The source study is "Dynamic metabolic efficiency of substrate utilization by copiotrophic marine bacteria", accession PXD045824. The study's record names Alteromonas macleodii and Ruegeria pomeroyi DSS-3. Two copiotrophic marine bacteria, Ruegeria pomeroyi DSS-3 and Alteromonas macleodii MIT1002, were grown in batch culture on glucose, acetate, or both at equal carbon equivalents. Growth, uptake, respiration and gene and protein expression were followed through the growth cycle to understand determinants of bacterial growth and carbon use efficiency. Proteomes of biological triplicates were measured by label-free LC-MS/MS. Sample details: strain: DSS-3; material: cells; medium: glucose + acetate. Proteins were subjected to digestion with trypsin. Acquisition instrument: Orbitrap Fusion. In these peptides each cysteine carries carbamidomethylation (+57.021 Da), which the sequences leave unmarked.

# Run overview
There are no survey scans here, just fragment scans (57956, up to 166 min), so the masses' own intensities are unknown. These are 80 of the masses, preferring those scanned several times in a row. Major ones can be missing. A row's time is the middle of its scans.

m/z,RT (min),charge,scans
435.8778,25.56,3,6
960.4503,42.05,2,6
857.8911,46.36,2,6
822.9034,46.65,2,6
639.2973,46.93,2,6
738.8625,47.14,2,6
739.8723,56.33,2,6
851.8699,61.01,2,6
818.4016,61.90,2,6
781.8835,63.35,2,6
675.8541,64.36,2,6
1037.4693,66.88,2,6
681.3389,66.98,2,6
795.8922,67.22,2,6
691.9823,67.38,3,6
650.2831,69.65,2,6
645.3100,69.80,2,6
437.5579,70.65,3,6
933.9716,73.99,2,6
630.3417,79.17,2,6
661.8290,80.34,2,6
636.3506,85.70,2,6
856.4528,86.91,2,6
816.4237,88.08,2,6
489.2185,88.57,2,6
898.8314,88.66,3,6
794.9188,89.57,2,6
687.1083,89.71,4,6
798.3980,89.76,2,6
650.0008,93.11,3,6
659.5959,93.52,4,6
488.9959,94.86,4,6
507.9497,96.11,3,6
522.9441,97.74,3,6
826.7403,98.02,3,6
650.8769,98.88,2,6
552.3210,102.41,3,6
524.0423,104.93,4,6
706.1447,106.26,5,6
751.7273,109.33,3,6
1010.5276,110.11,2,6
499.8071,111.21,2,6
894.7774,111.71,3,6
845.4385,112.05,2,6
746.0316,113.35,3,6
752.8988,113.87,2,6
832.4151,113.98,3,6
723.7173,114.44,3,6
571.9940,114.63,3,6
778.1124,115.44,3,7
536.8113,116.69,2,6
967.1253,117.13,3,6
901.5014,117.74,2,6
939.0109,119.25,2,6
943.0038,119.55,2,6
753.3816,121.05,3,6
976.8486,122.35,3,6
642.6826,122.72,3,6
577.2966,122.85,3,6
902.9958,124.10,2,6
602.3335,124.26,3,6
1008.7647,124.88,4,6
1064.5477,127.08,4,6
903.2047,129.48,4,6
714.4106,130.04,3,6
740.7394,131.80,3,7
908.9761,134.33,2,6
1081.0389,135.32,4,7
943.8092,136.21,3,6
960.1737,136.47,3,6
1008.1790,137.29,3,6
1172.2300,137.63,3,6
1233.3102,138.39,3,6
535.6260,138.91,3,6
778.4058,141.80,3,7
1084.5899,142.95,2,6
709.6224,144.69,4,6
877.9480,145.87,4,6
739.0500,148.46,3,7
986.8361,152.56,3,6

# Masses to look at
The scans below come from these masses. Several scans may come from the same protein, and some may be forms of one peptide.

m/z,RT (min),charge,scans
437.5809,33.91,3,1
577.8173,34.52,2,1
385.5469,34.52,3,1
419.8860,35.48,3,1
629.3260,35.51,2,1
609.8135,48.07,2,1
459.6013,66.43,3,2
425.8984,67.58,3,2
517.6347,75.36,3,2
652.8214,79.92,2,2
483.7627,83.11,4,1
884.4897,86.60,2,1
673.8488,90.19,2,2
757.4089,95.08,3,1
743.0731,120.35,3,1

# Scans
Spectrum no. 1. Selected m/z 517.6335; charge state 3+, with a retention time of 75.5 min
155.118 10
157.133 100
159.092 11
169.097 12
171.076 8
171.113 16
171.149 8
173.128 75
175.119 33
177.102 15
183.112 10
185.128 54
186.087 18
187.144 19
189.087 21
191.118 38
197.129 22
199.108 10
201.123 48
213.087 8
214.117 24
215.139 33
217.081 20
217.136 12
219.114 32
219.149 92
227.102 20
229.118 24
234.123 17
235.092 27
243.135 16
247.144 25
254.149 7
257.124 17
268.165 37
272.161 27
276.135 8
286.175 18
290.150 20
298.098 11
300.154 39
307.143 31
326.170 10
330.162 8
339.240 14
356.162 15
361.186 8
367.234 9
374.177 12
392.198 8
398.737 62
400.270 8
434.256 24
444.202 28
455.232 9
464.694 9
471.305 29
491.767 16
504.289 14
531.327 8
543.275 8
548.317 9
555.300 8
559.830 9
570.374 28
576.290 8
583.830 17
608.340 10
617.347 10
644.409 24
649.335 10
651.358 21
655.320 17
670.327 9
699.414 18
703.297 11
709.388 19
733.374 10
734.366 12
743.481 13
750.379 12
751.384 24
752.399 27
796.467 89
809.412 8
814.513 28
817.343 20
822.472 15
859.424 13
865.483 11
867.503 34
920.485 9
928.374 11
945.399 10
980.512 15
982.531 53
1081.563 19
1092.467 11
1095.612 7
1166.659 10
Annotation: y1 = 175.119, y3 = 400.270, y4 = 471.305, y5 = 570.374, y6 = 699.414, y7 = 796.467, y7^2+ = 398.737, y8 = 867.503, y8^2+ = 434.256, y9 = 982.531, y9^2+ = 491.767, y10 = 1095.612, y10^2+ = 548.317, y11 = 1166.659, y11^2+ = 583.830, b2 = 185.128, b3 = 286.175, b3-H2O = 268.165, b4-H2O = 367.234, a2 = 157.133, TVA-H2O internal = 254.149, TVA internal = 272.161, AID internal = 300.154, PEV internal = 326.170
Top candidate: ALTVAIDAPEVAKPR - confident
Another precursor seems to contribute: FVVNFQNCVHCK [z=3] - b2 = 247.144, y2 = 307.143, y3 = 444.202, y5 = 703.297, y6 = 817.343, y7 = 945.399, y8 = 1092.467

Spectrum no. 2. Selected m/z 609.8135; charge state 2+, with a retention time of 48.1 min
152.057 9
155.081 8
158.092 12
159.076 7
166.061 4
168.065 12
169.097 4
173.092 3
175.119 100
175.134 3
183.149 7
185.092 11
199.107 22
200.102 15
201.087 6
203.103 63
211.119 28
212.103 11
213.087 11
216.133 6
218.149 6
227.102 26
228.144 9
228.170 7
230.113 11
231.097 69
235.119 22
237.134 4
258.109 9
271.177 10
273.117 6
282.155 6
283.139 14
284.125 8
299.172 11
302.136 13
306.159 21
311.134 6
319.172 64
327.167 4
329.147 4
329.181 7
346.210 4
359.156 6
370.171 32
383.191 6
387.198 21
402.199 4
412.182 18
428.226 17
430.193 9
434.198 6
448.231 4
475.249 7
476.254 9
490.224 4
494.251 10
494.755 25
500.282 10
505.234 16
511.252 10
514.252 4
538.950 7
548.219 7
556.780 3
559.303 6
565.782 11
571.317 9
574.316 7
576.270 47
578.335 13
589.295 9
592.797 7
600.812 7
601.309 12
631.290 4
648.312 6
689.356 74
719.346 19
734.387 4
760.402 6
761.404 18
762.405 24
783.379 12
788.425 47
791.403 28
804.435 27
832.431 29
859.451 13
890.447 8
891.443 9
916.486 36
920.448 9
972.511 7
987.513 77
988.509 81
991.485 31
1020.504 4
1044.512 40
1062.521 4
Annotation: y1 = 175.119, y3 = 387.198, y4 = 500.282, y5 = 571.317, y6 = 734.387, y7 = 791.403, y8 = 920.448, y9 = 991.485, b2 = 228.144, b4 = 428.226, b6 = 648.312, b7 = 719.346, b8 = 832.431, b10 = 1044.512, y1-NH3 = 158.092, y2-NH3 = 273.117, y3-NH3 = 370.171, y10-NH3^2+ = 565.782, b2-NH3 = 211.119, b3-NH3 = 282.155, a8 = 804.435, precursor-H2O^2+ = 600.812, AEG internal = 258.109
Top candidate: ARAEGYALPDR - confident
Another precursor seems to contribute: TEAGAVIAADGSR [z=2] - b2 = 231.097, b3 = 302.136, y3 = 319.172, b4 = 359.156, b5 = 430.193, y4 = 434.198, y5 = 505.234, y6 = 576.270, y7 = 689.356, y8 = 788.425, y10 = 916.486

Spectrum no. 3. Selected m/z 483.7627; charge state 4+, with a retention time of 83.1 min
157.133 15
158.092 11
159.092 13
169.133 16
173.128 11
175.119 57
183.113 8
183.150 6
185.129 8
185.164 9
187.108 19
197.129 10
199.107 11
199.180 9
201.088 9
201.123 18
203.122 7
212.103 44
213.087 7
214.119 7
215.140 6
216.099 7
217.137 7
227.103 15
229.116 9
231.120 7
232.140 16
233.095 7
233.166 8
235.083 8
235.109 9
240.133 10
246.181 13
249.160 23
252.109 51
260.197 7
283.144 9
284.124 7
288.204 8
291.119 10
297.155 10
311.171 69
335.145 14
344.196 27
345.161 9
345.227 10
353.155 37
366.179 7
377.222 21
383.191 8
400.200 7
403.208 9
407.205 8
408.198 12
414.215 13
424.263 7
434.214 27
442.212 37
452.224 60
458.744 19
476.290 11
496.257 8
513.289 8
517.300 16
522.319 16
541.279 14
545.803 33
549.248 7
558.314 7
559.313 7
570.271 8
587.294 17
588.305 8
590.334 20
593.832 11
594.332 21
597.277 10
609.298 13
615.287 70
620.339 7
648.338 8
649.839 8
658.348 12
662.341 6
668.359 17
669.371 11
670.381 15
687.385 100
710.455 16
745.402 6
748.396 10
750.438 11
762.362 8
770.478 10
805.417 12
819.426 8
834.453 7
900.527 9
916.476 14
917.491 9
Annotation: y2 = 260.197, y6 = 648.338, y7 = 745.402, y12^3+ = 408.198, b6 = 710.455, b7^2+ = 424.263, b9^2+ = 517.300, b10^2+ = 545.803, b11^2+ = 594.332, b8-H2O = 900.527
Top candidate: LRLEVVHADGPPGEMALK - probable
Another precursor seems to contribute: HNTVYFPNVMVK [z=3] - y2 = 246.181, b2 = 252.109, b3 = 353.155, y3 = 377.222, b4 = 452.224, y4 = 476.290, y5 = 590.334, b5 = 615.287, y6 = 687.385, b6 = 762.362, y7 = 834.453

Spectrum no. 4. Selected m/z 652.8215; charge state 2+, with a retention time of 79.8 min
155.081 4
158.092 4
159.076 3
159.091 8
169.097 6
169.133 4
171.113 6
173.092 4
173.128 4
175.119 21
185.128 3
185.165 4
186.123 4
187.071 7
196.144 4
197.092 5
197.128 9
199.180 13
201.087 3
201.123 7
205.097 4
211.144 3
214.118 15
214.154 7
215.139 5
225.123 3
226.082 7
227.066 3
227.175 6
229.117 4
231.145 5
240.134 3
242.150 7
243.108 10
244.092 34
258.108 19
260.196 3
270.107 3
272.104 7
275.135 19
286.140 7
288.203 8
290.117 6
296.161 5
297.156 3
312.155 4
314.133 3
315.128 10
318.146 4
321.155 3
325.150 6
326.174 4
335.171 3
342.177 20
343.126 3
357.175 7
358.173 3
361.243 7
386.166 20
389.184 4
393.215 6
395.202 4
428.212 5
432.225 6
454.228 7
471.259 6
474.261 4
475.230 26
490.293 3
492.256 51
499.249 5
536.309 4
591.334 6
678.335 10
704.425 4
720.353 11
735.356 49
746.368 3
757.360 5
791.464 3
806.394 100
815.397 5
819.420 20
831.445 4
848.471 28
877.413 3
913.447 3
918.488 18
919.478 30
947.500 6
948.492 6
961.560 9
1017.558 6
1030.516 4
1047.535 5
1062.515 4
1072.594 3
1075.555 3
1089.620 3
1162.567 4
Annotation: y1 = 175.119, y3 = 395.202, y4 = 492.256, y5 = 678.335, y6 = 735.356, y7 = 806.394, y8 = 919.478, y9 = 1047.535, y10 = 1162.567, b3 = 258.108, b4 = 386.166, b5 = 499.249, y1-NH3 = 158.092, y2-NH3 = 321.155, y4-NH3 = 475.230, y9-NH3 = 1030.516, a4 = 358.173, a5 = 471.259, PG internal = 155.081, AD-CO internal = 159.076, IA internal = 185.128, AD internal = 187.071, QI-CO internal = 214.154, QI internal = 242.150, DQ internal = 244.092, ADQ internal = 315.128, PGY internal = 318.146, DQI internal = 357.175, ADQI internal = 428.212, immonium W = 159.091
Top candidate: AADQIAGWPGYR - confident
Another precursor seems to contribute: VNQIGSLTETLK [z=2] - b2 = 214.118, y2 = 260.196, b3 = 342.177, y3 = 361.243, y5 = 591.334, y8 = 848.471, y9 = 961.560, y10 = 1089.620

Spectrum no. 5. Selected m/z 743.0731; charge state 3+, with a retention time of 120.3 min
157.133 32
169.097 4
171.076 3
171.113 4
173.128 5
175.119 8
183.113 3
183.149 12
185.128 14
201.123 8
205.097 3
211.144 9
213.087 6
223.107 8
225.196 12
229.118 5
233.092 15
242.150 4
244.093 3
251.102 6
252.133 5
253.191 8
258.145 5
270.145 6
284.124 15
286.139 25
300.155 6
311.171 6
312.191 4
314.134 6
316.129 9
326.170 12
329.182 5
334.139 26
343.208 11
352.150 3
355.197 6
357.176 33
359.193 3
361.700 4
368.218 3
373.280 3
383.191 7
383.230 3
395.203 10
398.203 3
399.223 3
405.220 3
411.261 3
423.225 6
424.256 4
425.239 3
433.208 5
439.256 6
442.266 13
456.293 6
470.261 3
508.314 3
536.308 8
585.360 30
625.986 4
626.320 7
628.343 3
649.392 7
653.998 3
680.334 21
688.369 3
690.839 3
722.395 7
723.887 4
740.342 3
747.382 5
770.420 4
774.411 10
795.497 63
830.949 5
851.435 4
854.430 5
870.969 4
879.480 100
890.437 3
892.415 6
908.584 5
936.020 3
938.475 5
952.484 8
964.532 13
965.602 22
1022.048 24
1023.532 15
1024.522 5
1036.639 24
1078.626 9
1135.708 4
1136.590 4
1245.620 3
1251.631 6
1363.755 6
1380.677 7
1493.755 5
Annotation: y1 = 175.119, y3 = 395.203, y6 = 680.334, y8 = 892.415, y12^2+ = 688.369, y13^2+ = 723.887, y14^2+ = 774.411, y15^2+ = 830.949, y16^2+ = 879.480, y17^2+ = 936.020, y18^2+ = 964.532, y19^2+ = 1022.048, b2 = 185.128, b3 = 300.155, b4 = 357.176, b5 = 470.261, y11-NH3 = 1245.620, y16-NH3^2+ = 870.969, a2 = 157.133, a4 = 329.182, a5 = 442.266, IDG internal = 286.139, PLT internal = 312.191, DGLP internal = 383.191, PLTA internal = 383.230, IDGL internal = 399.223
Top candidate: AIDGLPLTAILTRPDGVEYGR - confident
Another precursor seems to contribute: YSTPADVLEDLATEHELPAR [z=3] - b2 = 251.102, y3 = 343.208, b3 = 352.150, y4 = 456.293, y6 = 722.395, y7 = 851.435, y8 = 952.484, y11 = 1251.631, y12 = 1380.677, y13 = 1493.755

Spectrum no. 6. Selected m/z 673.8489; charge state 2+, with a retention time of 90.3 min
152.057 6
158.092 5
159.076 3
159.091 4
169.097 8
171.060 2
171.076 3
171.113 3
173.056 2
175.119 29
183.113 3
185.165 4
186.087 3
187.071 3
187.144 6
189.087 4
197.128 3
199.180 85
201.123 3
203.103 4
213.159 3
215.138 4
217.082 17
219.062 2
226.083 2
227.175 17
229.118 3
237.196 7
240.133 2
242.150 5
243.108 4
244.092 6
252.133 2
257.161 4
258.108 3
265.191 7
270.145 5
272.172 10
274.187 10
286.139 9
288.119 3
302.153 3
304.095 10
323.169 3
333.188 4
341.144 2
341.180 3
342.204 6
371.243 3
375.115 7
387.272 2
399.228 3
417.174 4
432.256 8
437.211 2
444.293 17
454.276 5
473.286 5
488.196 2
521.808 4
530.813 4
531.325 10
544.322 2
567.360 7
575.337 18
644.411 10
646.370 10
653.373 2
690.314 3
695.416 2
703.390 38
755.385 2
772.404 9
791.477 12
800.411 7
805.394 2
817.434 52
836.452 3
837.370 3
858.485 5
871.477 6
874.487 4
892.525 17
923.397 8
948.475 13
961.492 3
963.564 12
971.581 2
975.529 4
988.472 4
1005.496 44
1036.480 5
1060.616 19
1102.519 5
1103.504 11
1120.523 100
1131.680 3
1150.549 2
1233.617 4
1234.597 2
Annotation: y1 = 175.119, y2 = 274.187, y3 = 387.272, y4 = 444.293, y5 = 575.337, y6 = 646.370, y7 = 703.390, y8 = 817.434, y9 = 948.475, y10 = 1005.496, y11 = 1120.523, y12 = 1233.617, b2 = 227.175, b3 = 342.204, b4 = 399.228, y1-NH3 = 158.092, y2-NH3 = 257.161, y8-NH3 = 800.411, y10-NH3 = 988.472, y11-H2O = 1102.519, y11-NH3 = 1103.504, a2 = 199.180, GI internal = 171.113, DG internal = 173.056, IV-CO internal = 185.165, ID-CO internal = 201.123, IV internal = 213.159, ID internal = 229.118, NGA internal = 243.108, IDG internal = 286.139, MGI internal = 302.153, DGM internal = 304.095
Top candidate: LIDGMNGAMGIVR - confident

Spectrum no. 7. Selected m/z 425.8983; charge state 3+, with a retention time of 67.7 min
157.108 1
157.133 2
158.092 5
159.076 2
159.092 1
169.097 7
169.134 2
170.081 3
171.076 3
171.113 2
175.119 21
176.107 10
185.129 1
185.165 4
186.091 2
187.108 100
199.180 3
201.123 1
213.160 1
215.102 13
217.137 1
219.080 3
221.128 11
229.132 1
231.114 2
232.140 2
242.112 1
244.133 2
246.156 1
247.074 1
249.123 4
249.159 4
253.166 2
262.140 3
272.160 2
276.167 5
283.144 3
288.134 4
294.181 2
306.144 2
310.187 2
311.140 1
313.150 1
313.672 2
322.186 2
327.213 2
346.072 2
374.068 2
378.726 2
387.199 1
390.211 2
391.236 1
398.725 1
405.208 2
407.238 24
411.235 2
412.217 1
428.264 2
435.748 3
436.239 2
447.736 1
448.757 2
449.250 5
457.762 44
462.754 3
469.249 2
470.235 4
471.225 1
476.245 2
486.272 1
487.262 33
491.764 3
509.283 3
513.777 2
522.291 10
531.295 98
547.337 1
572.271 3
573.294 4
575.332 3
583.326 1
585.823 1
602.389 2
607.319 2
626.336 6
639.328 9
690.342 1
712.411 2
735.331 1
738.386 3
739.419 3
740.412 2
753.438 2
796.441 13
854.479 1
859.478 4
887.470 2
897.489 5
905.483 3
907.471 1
Annotation: y1 = 175.119, y2 = 246.156, y4 = 390.211, y5 = 487.262, y5^2+ = 244.133, y6^2+ = 322.186, y7^2+ = 378.726, y8^2+ = 407.238, y9^2+ = 457.762, y10^2+ = 531.295, b2 = 215.102, y1-H2O = 157.108, y1-NH3 = 158.092, y2-NH3 = 229.132, y5-H2O = 469.249, y5-NH3 = 470.235, y6-NH3 = 626.336, y6-NH3^2+ = 313.672, y7-NH3 = 739.419, y8-NH3 = 796.441, y8-NH3^2+ = 398.725, y9-NH3 = 897.489, y9-H2O^2+ = 448.757, y9-NH3^2+ = 449.250, y10-H2O^2+ = 522.291, a2 = 187.108, TG internal = 159.076, GL internal = 171.113, FT-CO internal = 221.128, FT-H2O internal = 231.114, PGS internal = 242.112, FT internal = 249.123, TGL internal = 272.160, FTG-H2O internal = 288.134, FTG internal = 306.144, PGSA internal = 313.150, GLR internal = 327.213, TGLR internal = 428.264
Top candidate: DVFTGLRPGSAR - confident

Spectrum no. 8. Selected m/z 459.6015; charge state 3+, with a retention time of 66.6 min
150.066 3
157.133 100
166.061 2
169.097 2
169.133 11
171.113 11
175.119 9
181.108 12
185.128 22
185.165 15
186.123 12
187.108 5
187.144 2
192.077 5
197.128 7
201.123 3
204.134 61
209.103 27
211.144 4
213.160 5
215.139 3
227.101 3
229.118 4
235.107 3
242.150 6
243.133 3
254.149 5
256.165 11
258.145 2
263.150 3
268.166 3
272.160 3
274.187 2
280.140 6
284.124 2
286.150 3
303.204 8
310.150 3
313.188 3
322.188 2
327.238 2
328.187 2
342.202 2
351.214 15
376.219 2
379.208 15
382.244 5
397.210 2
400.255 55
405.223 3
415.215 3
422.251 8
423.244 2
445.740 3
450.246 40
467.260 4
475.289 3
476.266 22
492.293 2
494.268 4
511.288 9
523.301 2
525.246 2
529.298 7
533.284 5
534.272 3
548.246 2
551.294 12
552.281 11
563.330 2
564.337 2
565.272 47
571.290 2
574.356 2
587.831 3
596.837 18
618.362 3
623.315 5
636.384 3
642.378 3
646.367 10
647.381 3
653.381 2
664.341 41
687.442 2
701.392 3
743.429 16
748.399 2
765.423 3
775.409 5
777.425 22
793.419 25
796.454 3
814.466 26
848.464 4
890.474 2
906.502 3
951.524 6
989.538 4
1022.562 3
Annotation: y2 = 204.134, y3 = 303.204, y4 = 400.255, y5 = 529.298, y6 = 642.378, y7 = 743.429, y8 = 814.466, y9 = 951.524, y9^2+ = 476.266, y10 = 1022.562, y12^2+ = 596.837, y13^2+ = 653.381, b2 = 185.128, b3 = 242.150, b6 = 563.330, y2-H2O = 186.123, y2-NH3 = 187.108, y4-H2O = 382.244, y5-H2O = 511.288, y8-H2O = 796.454, y9-H2O^2+ = 467.260, y12-H2O^2+ = 587.831, a2 = 157.133, PV-CO internal = 169.133, LG internal = 171.113, AH-CO internal = 181.108, TI-CO internal = 187.144, PV internal = 197.128, AH internal = 209.103, TI internal = 215.139, EP internal = 227.101, IE internal = 243.133, PVG internal = 254.149, AHA internal = 280.140, HAT internal = 310.150, LAH internal = 322.188, GLAH internal = 379.208, ATIE internal = 415.215
Top candidate: ALGLAHATIEPVGK - confident
Another precursor seems to contribute: LDLVVAGTK [z=2] - b2 = 229.118, b3 = 342.202, y4 = 376.219, y5 = 475.289, y6 = 574.356, y7 = 687.442

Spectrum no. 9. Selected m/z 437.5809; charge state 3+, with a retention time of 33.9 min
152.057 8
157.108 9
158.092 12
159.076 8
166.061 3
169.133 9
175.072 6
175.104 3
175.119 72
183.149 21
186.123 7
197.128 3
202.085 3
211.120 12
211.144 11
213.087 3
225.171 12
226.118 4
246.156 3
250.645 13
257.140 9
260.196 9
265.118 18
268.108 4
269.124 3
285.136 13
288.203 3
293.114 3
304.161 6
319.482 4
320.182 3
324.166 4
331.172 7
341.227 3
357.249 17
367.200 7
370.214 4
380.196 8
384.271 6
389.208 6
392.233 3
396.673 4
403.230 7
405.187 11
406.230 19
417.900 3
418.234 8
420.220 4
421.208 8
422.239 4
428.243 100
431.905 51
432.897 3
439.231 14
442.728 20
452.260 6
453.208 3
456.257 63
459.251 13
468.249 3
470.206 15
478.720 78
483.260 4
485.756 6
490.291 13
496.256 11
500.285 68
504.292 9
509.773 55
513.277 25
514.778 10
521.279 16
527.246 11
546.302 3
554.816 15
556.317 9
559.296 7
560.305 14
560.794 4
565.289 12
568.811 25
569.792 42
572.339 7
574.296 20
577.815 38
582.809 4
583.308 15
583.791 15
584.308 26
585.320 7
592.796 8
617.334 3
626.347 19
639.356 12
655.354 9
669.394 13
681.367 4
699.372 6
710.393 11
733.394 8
Annotation: y1 = 175.119, y2 = 304.161, y3 = 403.230, y4 = 500.285, y4^2+ = 250.645, y8^2+ = 428.243, y9^2+ = 485.756, y10^2+ = 521.279, y11^2+ = 577.815, b3 = 341.227, b4 = 456.257, b5 = 513.277, b5^2+ = 257.140, b6 = 584.308, b7 = 655.354, b8^2+ = 406.230, b10^2+ = 504.292, b11^2+ = 568.811, y1-H2O = 157.108, y1-NH3 = 158.092, y4-NH3 = 483.260, y5-NH3 = 639.356, y5-NH3^2+ = 320.182, y6-NH3 = 710.393, b4-NH3 = 439.231, b5-NH3 = 496.256, b11-NH3^2+ = 560.305, a6 = 556.317, precursor-NH3^3+ = 431.905, PV-CO internal = 169.133, PV internal = 197.128
Top candidate: RLADGAARPVER - confident

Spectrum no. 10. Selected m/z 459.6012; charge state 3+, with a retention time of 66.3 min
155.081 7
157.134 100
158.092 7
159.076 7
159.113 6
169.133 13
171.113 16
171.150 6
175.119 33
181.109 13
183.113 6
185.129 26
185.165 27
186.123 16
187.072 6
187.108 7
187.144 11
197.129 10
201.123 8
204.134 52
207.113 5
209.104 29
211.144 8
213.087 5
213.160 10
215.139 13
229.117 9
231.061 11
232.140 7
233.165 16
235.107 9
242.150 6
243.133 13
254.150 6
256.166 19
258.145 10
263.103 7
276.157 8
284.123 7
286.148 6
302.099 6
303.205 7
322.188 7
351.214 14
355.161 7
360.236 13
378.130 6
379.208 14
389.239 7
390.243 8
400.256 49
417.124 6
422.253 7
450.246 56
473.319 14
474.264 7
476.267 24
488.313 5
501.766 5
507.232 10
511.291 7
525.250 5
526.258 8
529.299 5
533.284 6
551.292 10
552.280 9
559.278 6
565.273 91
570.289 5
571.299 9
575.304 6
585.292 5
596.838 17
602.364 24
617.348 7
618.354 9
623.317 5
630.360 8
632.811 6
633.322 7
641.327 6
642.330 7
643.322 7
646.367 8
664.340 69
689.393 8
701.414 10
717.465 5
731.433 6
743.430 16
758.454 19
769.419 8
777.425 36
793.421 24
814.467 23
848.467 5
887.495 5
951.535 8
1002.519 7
The same precursor as scan 8 and at about the same time. Shared peaks include that scan's y3, y4, y5, y7, y8, y9, y9^2+ and y12^2+.
Annotation: y2 = 204.134, y3 = 303.205, y4 = 400.256, y5 = 529.299, y7 = 743.430, y8 = 814.467, y9 = 951.535, y9^2+ = 476.267, y12^2+ = 596.838, b2 = 185.129, b3 = 242.150, y2-H2O = 186.123, y2-NH3 = 187.108, y5-H2O = 511.291, a2 = 157.134, PVG internal = 254.150, LAH internal = 322.188, GLAH internal = 379.208
Top candidate: ALGLAHATIEPVGK - confident
Another precursor seems to contribute: IFDDEGVEIGRK [z=3] - y3 = 360.236, y4 = 473.319, y5 = 602.364, y7 = 758.454, y8 = 887.495, y9 = 1002.519

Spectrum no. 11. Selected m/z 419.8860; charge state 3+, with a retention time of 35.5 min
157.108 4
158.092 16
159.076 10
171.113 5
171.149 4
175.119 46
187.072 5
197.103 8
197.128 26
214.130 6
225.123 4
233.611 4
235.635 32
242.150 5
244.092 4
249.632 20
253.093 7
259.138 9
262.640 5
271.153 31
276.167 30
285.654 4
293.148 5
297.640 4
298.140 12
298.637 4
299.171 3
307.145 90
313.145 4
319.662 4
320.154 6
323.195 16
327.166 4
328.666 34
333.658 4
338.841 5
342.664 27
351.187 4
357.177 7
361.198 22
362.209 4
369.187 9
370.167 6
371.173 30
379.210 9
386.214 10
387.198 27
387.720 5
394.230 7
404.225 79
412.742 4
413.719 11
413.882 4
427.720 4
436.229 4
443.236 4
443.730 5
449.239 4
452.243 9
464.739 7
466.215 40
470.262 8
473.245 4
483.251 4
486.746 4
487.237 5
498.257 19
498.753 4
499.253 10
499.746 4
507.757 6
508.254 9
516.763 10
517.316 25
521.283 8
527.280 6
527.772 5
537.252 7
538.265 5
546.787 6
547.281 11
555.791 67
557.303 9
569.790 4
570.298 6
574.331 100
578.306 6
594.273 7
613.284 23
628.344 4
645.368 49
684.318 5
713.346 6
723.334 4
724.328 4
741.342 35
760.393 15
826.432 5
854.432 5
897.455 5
Annotation: y1 = 175.119, y2 = 276.167, y3 = 404.225, y5 = 574.331, y6 = 645.368, y7 = 760.393, y8 = 897.455, y9^2+ = 527.280, y10^2+ = 555.791, b3 = 361.198, b4 = 498.257, b4^2+ = 249.632, b5 = 613.284, b5^2+ = 307.145, b6 = 684.318, b6^2+ = 342.664, b7 = 741.342, b7^2+ = 371.173, b8 = 854.432, b8^2+ = 427.720, y1-H2O = 157.108, y1-NH3 = 158.092, y2-NH3 = 259.138, y3-H2O = 386.214, y3-NH3 = 387.198, y5-NH3 = 557.303, y6-NH3 = 628.344, y10-H2O^2+ = 546.787, y10-NH3^2+ = 547.281, b5-H2O^2+ = 298.140, b6-H2O^2+ = 333.658, b7-H2O = 723.334, a4 = 470.262, a7 = 713.346, a8 = 826.432, precursor-H2O^3+ = 413.882, DA-CO internal = 159.076, GL internal = 171.113, DA internal = 187.072, GR internal = 214.130, LQ internal = 242.150, DAG internal = 244.092, HD internal = 253.093, GLQ internal = 299.171, GRH internal = 351.187, DAGL internal = 357.177, GRHD internal = 466.215
Top candidate: FGRHDAGLQTR - confident

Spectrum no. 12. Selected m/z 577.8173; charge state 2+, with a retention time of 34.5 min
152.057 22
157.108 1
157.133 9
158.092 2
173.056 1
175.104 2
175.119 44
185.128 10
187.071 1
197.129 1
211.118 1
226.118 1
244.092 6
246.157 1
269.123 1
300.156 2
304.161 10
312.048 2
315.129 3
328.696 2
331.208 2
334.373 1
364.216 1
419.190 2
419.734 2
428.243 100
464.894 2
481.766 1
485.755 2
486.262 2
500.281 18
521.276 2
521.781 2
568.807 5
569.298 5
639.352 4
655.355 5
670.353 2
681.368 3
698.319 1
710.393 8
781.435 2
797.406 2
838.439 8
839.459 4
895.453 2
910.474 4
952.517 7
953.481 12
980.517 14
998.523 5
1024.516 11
Relative to scan 9, the neutral mass is about 156.10 Da lighter. The peaks in common include scan 9's y1, y2, y4, y8^2+, y9^2+ and y10^2+. Shifted by that mass: scan 9's b3 to 185.128 (b2 here), b4 to 300.156 (b3 here).
Annotation: y1 = 175.119, y2 = 304.161, y4 = 500.281, y5^2+ = 328.696, y6^2+ = 364.216, y8^2+ = 428.243, y9^2+ = 485.755, y10^2+ = 521.276, b2 = 185.128, b3 = 300.156, b7 = 655.355, b10 = 980.517, y1-H2O = 157.108, y1-NH3 = 158.092, y5-NH3 = 639.352, y6-NH3 = 710.393, y7-NH3 = 781.435, y8-NH3^2+ = 419.734, y9-NH3 = 953.481, y10-NH3 = 1024.516, a2 = 157.133, a10 = 952.517, precursor-H2O^2+ = 568.807, precursor-NH3^2+ = 569.298, DG internal = 173.056, AD internal = 187.071, PV internal = 197.129, ADG internal = 244.092, ADGA internal = 315.129
Top candidate: LADGAARPVER - confident

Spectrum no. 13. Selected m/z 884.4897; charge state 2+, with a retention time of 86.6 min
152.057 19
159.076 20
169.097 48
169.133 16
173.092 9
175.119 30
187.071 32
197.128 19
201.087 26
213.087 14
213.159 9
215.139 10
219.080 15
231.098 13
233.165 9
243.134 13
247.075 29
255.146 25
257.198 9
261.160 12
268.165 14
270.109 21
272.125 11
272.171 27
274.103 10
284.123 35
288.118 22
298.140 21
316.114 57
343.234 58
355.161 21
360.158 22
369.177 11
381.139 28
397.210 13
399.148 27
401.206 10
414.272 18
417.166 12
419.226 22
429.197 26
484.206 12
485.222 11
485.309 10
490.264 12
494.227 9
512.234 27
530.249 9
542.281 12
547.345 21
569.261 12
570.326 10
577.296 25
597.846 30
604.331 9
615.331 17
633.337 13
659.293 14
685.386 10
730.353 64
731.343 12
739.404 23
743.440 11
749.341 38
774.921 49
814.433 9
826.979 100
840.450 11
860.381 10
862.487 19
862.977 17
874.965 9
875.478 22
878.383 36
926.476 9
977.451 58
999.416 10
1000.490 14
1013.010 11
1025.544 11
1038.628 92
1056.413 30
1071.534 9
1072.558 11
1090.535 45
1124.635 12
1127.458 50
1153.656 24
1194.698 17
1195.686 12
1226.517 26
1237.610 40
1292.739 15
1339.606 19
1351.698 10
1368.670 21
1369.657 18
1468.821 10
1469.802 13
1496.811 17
Annotation: y1 = 175.119, y2 = 272.171, y7 = 743.440, y10 = 1038.628, y11 = 1153.656, y15^2+ = 826.979, b2 = 247.075, b3 = 360.158, b5 = 615.331, b6 = 730.353, b8 = 926.476, b9 = 1025.544, b14 = 1496.811, y2-NH3 = 255.146, y12-NH3 = 1292.739, b11-H2O^2+ = 604.331, a2 = 219.080, a14 = 1468.821
Top candidate: DMIVRDPVVVTATVPR - confident

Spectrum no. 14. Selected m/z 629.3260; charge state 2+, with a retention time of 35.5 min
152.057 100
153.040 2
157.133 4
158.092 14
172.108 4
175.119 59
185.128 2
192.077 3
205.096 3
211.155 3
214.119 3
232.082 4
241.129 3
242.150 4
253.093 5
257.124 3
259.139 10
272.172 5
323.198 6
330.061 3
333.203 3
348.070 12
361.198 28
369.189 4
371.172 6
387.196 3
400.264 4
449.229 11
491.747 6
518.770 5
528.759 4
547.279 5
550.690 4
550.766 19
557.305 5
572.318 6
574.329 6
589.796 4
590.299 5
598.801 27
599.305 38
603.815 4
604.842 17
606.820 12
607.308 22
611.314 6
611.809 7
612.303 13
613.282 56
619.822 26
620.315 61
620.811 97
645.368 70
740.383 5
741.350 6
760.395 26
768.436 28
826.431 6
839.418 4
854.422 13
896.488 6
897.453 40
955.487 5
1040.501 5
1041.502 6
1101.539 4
Same neutral mass as scan 11, at another charge and at about the same time. The peaks in common include scan 11's b7, b7^2+, b8, y1, y5, y6, y7 and y8.
Annotation: y1 = 175.119, y5 = 574.329, y6 = 645.368, y7 = 760.395, y8 = 897.453, y8^2+ = 449.229, b2 = 205.096, b3 = 361.198, b5 = 613.282, b7 = 741.350, b7^2+ = 371.172, b8 = 854.422, b9^2+ = 491.747, y1-NH3 = 158.092, y2-NH3 = 259.139, y3-NH3 = 387.196, y5-NH3 = 557.305, y9-NH3^2+ = 518.770, y10-NH3^2+ = 547.279, a3 = 333.203, a8 = 826.431, precursor-H2O^2+ = 620.315, precursor-NH3^2+ = 620.811, LQ internal = 242.150, HD internal = 253.093
Top candidate: FGRHDAGLQTR - confident

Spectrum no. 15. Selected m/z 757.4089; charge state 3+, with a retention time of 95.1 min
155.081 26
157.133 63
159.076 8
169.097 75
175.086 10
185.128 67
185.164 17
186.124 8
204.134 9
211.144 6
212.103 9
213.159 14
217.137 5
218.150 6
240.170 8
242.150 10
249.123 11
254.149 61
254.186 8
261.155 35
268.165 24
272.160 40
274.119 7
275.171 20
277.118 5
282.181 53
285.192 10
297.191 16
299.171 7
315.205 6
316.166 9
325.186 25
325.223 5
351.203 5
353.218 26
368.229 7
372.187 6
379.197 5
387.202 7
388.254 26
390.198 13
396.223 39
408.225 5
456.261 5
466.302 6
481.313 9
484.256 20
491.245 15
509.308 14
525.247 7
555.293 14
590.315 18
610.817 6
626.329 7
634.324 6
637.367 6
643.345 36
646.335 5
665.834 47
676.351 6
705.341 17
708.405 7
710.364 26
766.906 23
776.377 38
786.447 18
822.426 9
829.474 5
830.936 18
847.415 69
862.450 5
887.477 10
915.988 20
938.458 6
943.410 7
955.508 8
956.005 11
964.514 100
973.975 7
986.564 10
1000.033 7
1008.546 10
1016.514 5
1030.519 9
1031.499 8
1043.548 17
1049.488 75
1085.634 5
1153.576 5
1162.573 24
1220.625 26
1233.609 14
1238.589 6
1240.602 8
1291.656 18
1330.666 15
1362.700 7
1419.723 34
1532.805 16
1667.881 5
Annotation: y2 = 204.134, y3 = 261.155, y4 = 390.198, y5 = 491.245, y9 = 1008.546, y11 = 1220.625, y11^2+ = 610.817, y12 = 1291.656, y12^2+ = 646.335, y13 = 1362.700, y14 = 1419.723, y14^2+ = 710.364, y15 = 1532.805, y15^2+ = 766.906, y16^2+ = 830.936, y17^2+ = 887.477, y18^2+ = 915.988, y19^2+ = 964.514, y20^2+ = 1000.033, y21^2+ = 1043.548, b2 = 185.128, b3 = 272.160, y2-H2O = 186.124, y4-H2O = 372.187, y16-NH3^2+ = 822.426, y19-H2O^2+ = 955.508, y19-NH3^2+ = 956.005, b3-H2O = 254.149, b4-H2O = 325.186, a2 = 157.133, LGA internal = 242.150, PGL internal = 268.165, GLQ internal = 299.171, PGLQ internal = 396.223, PGLQL internal = 509.308
Top candidate: LASAPGLQLGAAPDRFTLTEGGK - confident

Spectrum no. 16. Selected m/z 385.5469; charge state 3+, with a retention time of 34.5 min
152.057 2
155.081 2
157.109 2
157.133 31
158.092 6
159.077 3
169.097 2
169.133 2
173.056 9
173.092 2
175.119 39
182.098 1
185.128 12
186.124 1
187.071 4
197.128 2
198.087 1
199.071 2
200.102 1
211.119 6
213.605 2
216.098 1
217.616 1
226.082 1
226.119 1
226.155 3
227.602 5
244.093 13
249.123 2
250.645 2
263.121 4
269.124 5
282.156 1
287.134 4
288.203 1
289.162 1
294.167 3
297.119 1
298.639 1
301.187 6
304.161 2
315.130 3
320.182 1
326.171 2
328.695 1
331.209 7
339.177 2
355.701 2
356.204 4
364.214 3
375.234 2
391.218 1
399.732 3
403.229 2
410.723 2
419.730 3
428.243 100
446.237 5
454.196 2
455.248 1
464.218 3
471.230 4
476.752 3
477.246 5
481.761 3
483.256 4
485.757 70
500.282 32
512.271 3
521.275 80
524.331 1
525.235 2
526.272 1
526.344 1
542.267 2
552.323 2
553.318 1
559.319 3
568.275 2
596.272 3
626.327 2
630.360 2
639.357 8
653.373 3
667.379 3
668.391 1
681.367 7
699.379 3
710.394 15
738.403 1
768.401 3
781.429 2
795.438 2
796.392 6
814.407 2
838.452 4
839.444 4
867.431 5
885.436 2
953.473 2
Same neutral mass as scan 12, at another charge and at about the same time. Shared peaks include scan 12's y1, y2, y4, y5^2+, y6^2+, y8^2+, y9^2+ and y10^2+.
Annotation: y1 = 175.119, y2 = 304.161, y3 = 403.229, y4 = 500.282, y4^2+ = 250.645, y5^2+ = 328.695, y6^2+ = 364.214, y7^2+ = 399.732, y8^2+ = 428.243, y9^2+ = 485.757, y10^2+ = 521.275, b2 = 185.128, y1-H2O = 157.109, y1-NH3 = 158.092, y2-NH3 = 287.134, y4-NH3 = 483.256, y5-NH3 = 639.357, y5-NH3^2+ = 320.182, y6-NH3 = 710.394, y6-NH3^2+ = 355.701, y7-NH3 = 781.429, y7-NH3^2+ = 391.218, y8-NH3 = 838.452, y8-NH3^2+ = 419.730, y9-NH3 = 953.473, y9-H2O^2+ = 476.752, y9-NH3^2+ = 477.246, y10-H2O^2+ = 512.271, b10-H2O^2+ = 481.761, a2 = 157.133, AD-CO internal = 159.077, PV-CO internal = 169.133, DG internal = 173.056, AD internal = 187.071, PV internal = 197.128, GAA internal = 200.102, ADG internal = 244.093, ADGA internal = 315.130, PVE internal = 326.171, GAAR internal = 356.204
Top candidate: LADGAARPVER - confident

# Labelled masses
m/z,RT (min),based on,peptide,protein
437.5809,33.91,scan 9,RLADGAARPVER,PAN domain protein (Q5LWT4)
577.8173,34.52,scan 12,LADGAARPVER,PAN domain protein (Q5LWT4)
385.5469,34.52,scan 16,LADGAARPVER,PAN domain protein (Q5LWT4)
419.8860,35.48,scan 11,FGRHDAGLQTR,PAN domain protein (Q5LWT4)
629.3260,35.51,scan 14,FGRHDAGLQTR,PAN domain protein (Q5LWT4)
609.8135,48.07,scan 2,ARAEGYALPDR,PAN domain protein (Q5LWT4)
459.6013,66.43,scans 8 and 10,ALGLAHATIEPVGK,PAN domain protein (Q5LWT4)
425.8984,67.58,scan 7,DVFTGLRPGSAR,PAN domain protein (Q5LWT4)
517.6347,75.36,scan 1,ALTVAIDAPEVAKPR,PAN domain protein (Q5LWT4)
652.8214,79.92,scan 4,AADQIAGWPGYR,PAN domain protein (Q5LWT4)
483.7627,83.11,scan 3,LRLEVVHADGPPGEMALK,PAN domain protein (Q5LWT4)
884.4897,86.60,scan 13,DMIVRDPVVVTATVPR,PAN domain protein (Q5LWT4)
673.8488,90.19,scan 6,LIDGMNGAMGIVR,PAN domain protein (Q5LWT4)
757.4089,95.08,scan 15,LASAPGLQLGAAPDRFTLTEGGK,PAN domain protein (Q5LWT4)
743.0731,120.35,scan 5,AIDGLPLTAILTRPDGVEYGR,PAN domain protein (Q5LWT4)

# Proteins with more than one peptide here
- Scans 1, 2, 3, 4, 5, 6, 7, 8, 9, 10, 11, 12, 13, 14, 15 and 16: 13 peptides of PAN domain protein (SPO0133, Q5LWT4). These scans cover residues 625-645, 743-765, 803-814, 1034-1062, 1123-1135, 1202-1217, 1227-1267, 1330-1341 and 1441-1451 of its 1808 residues.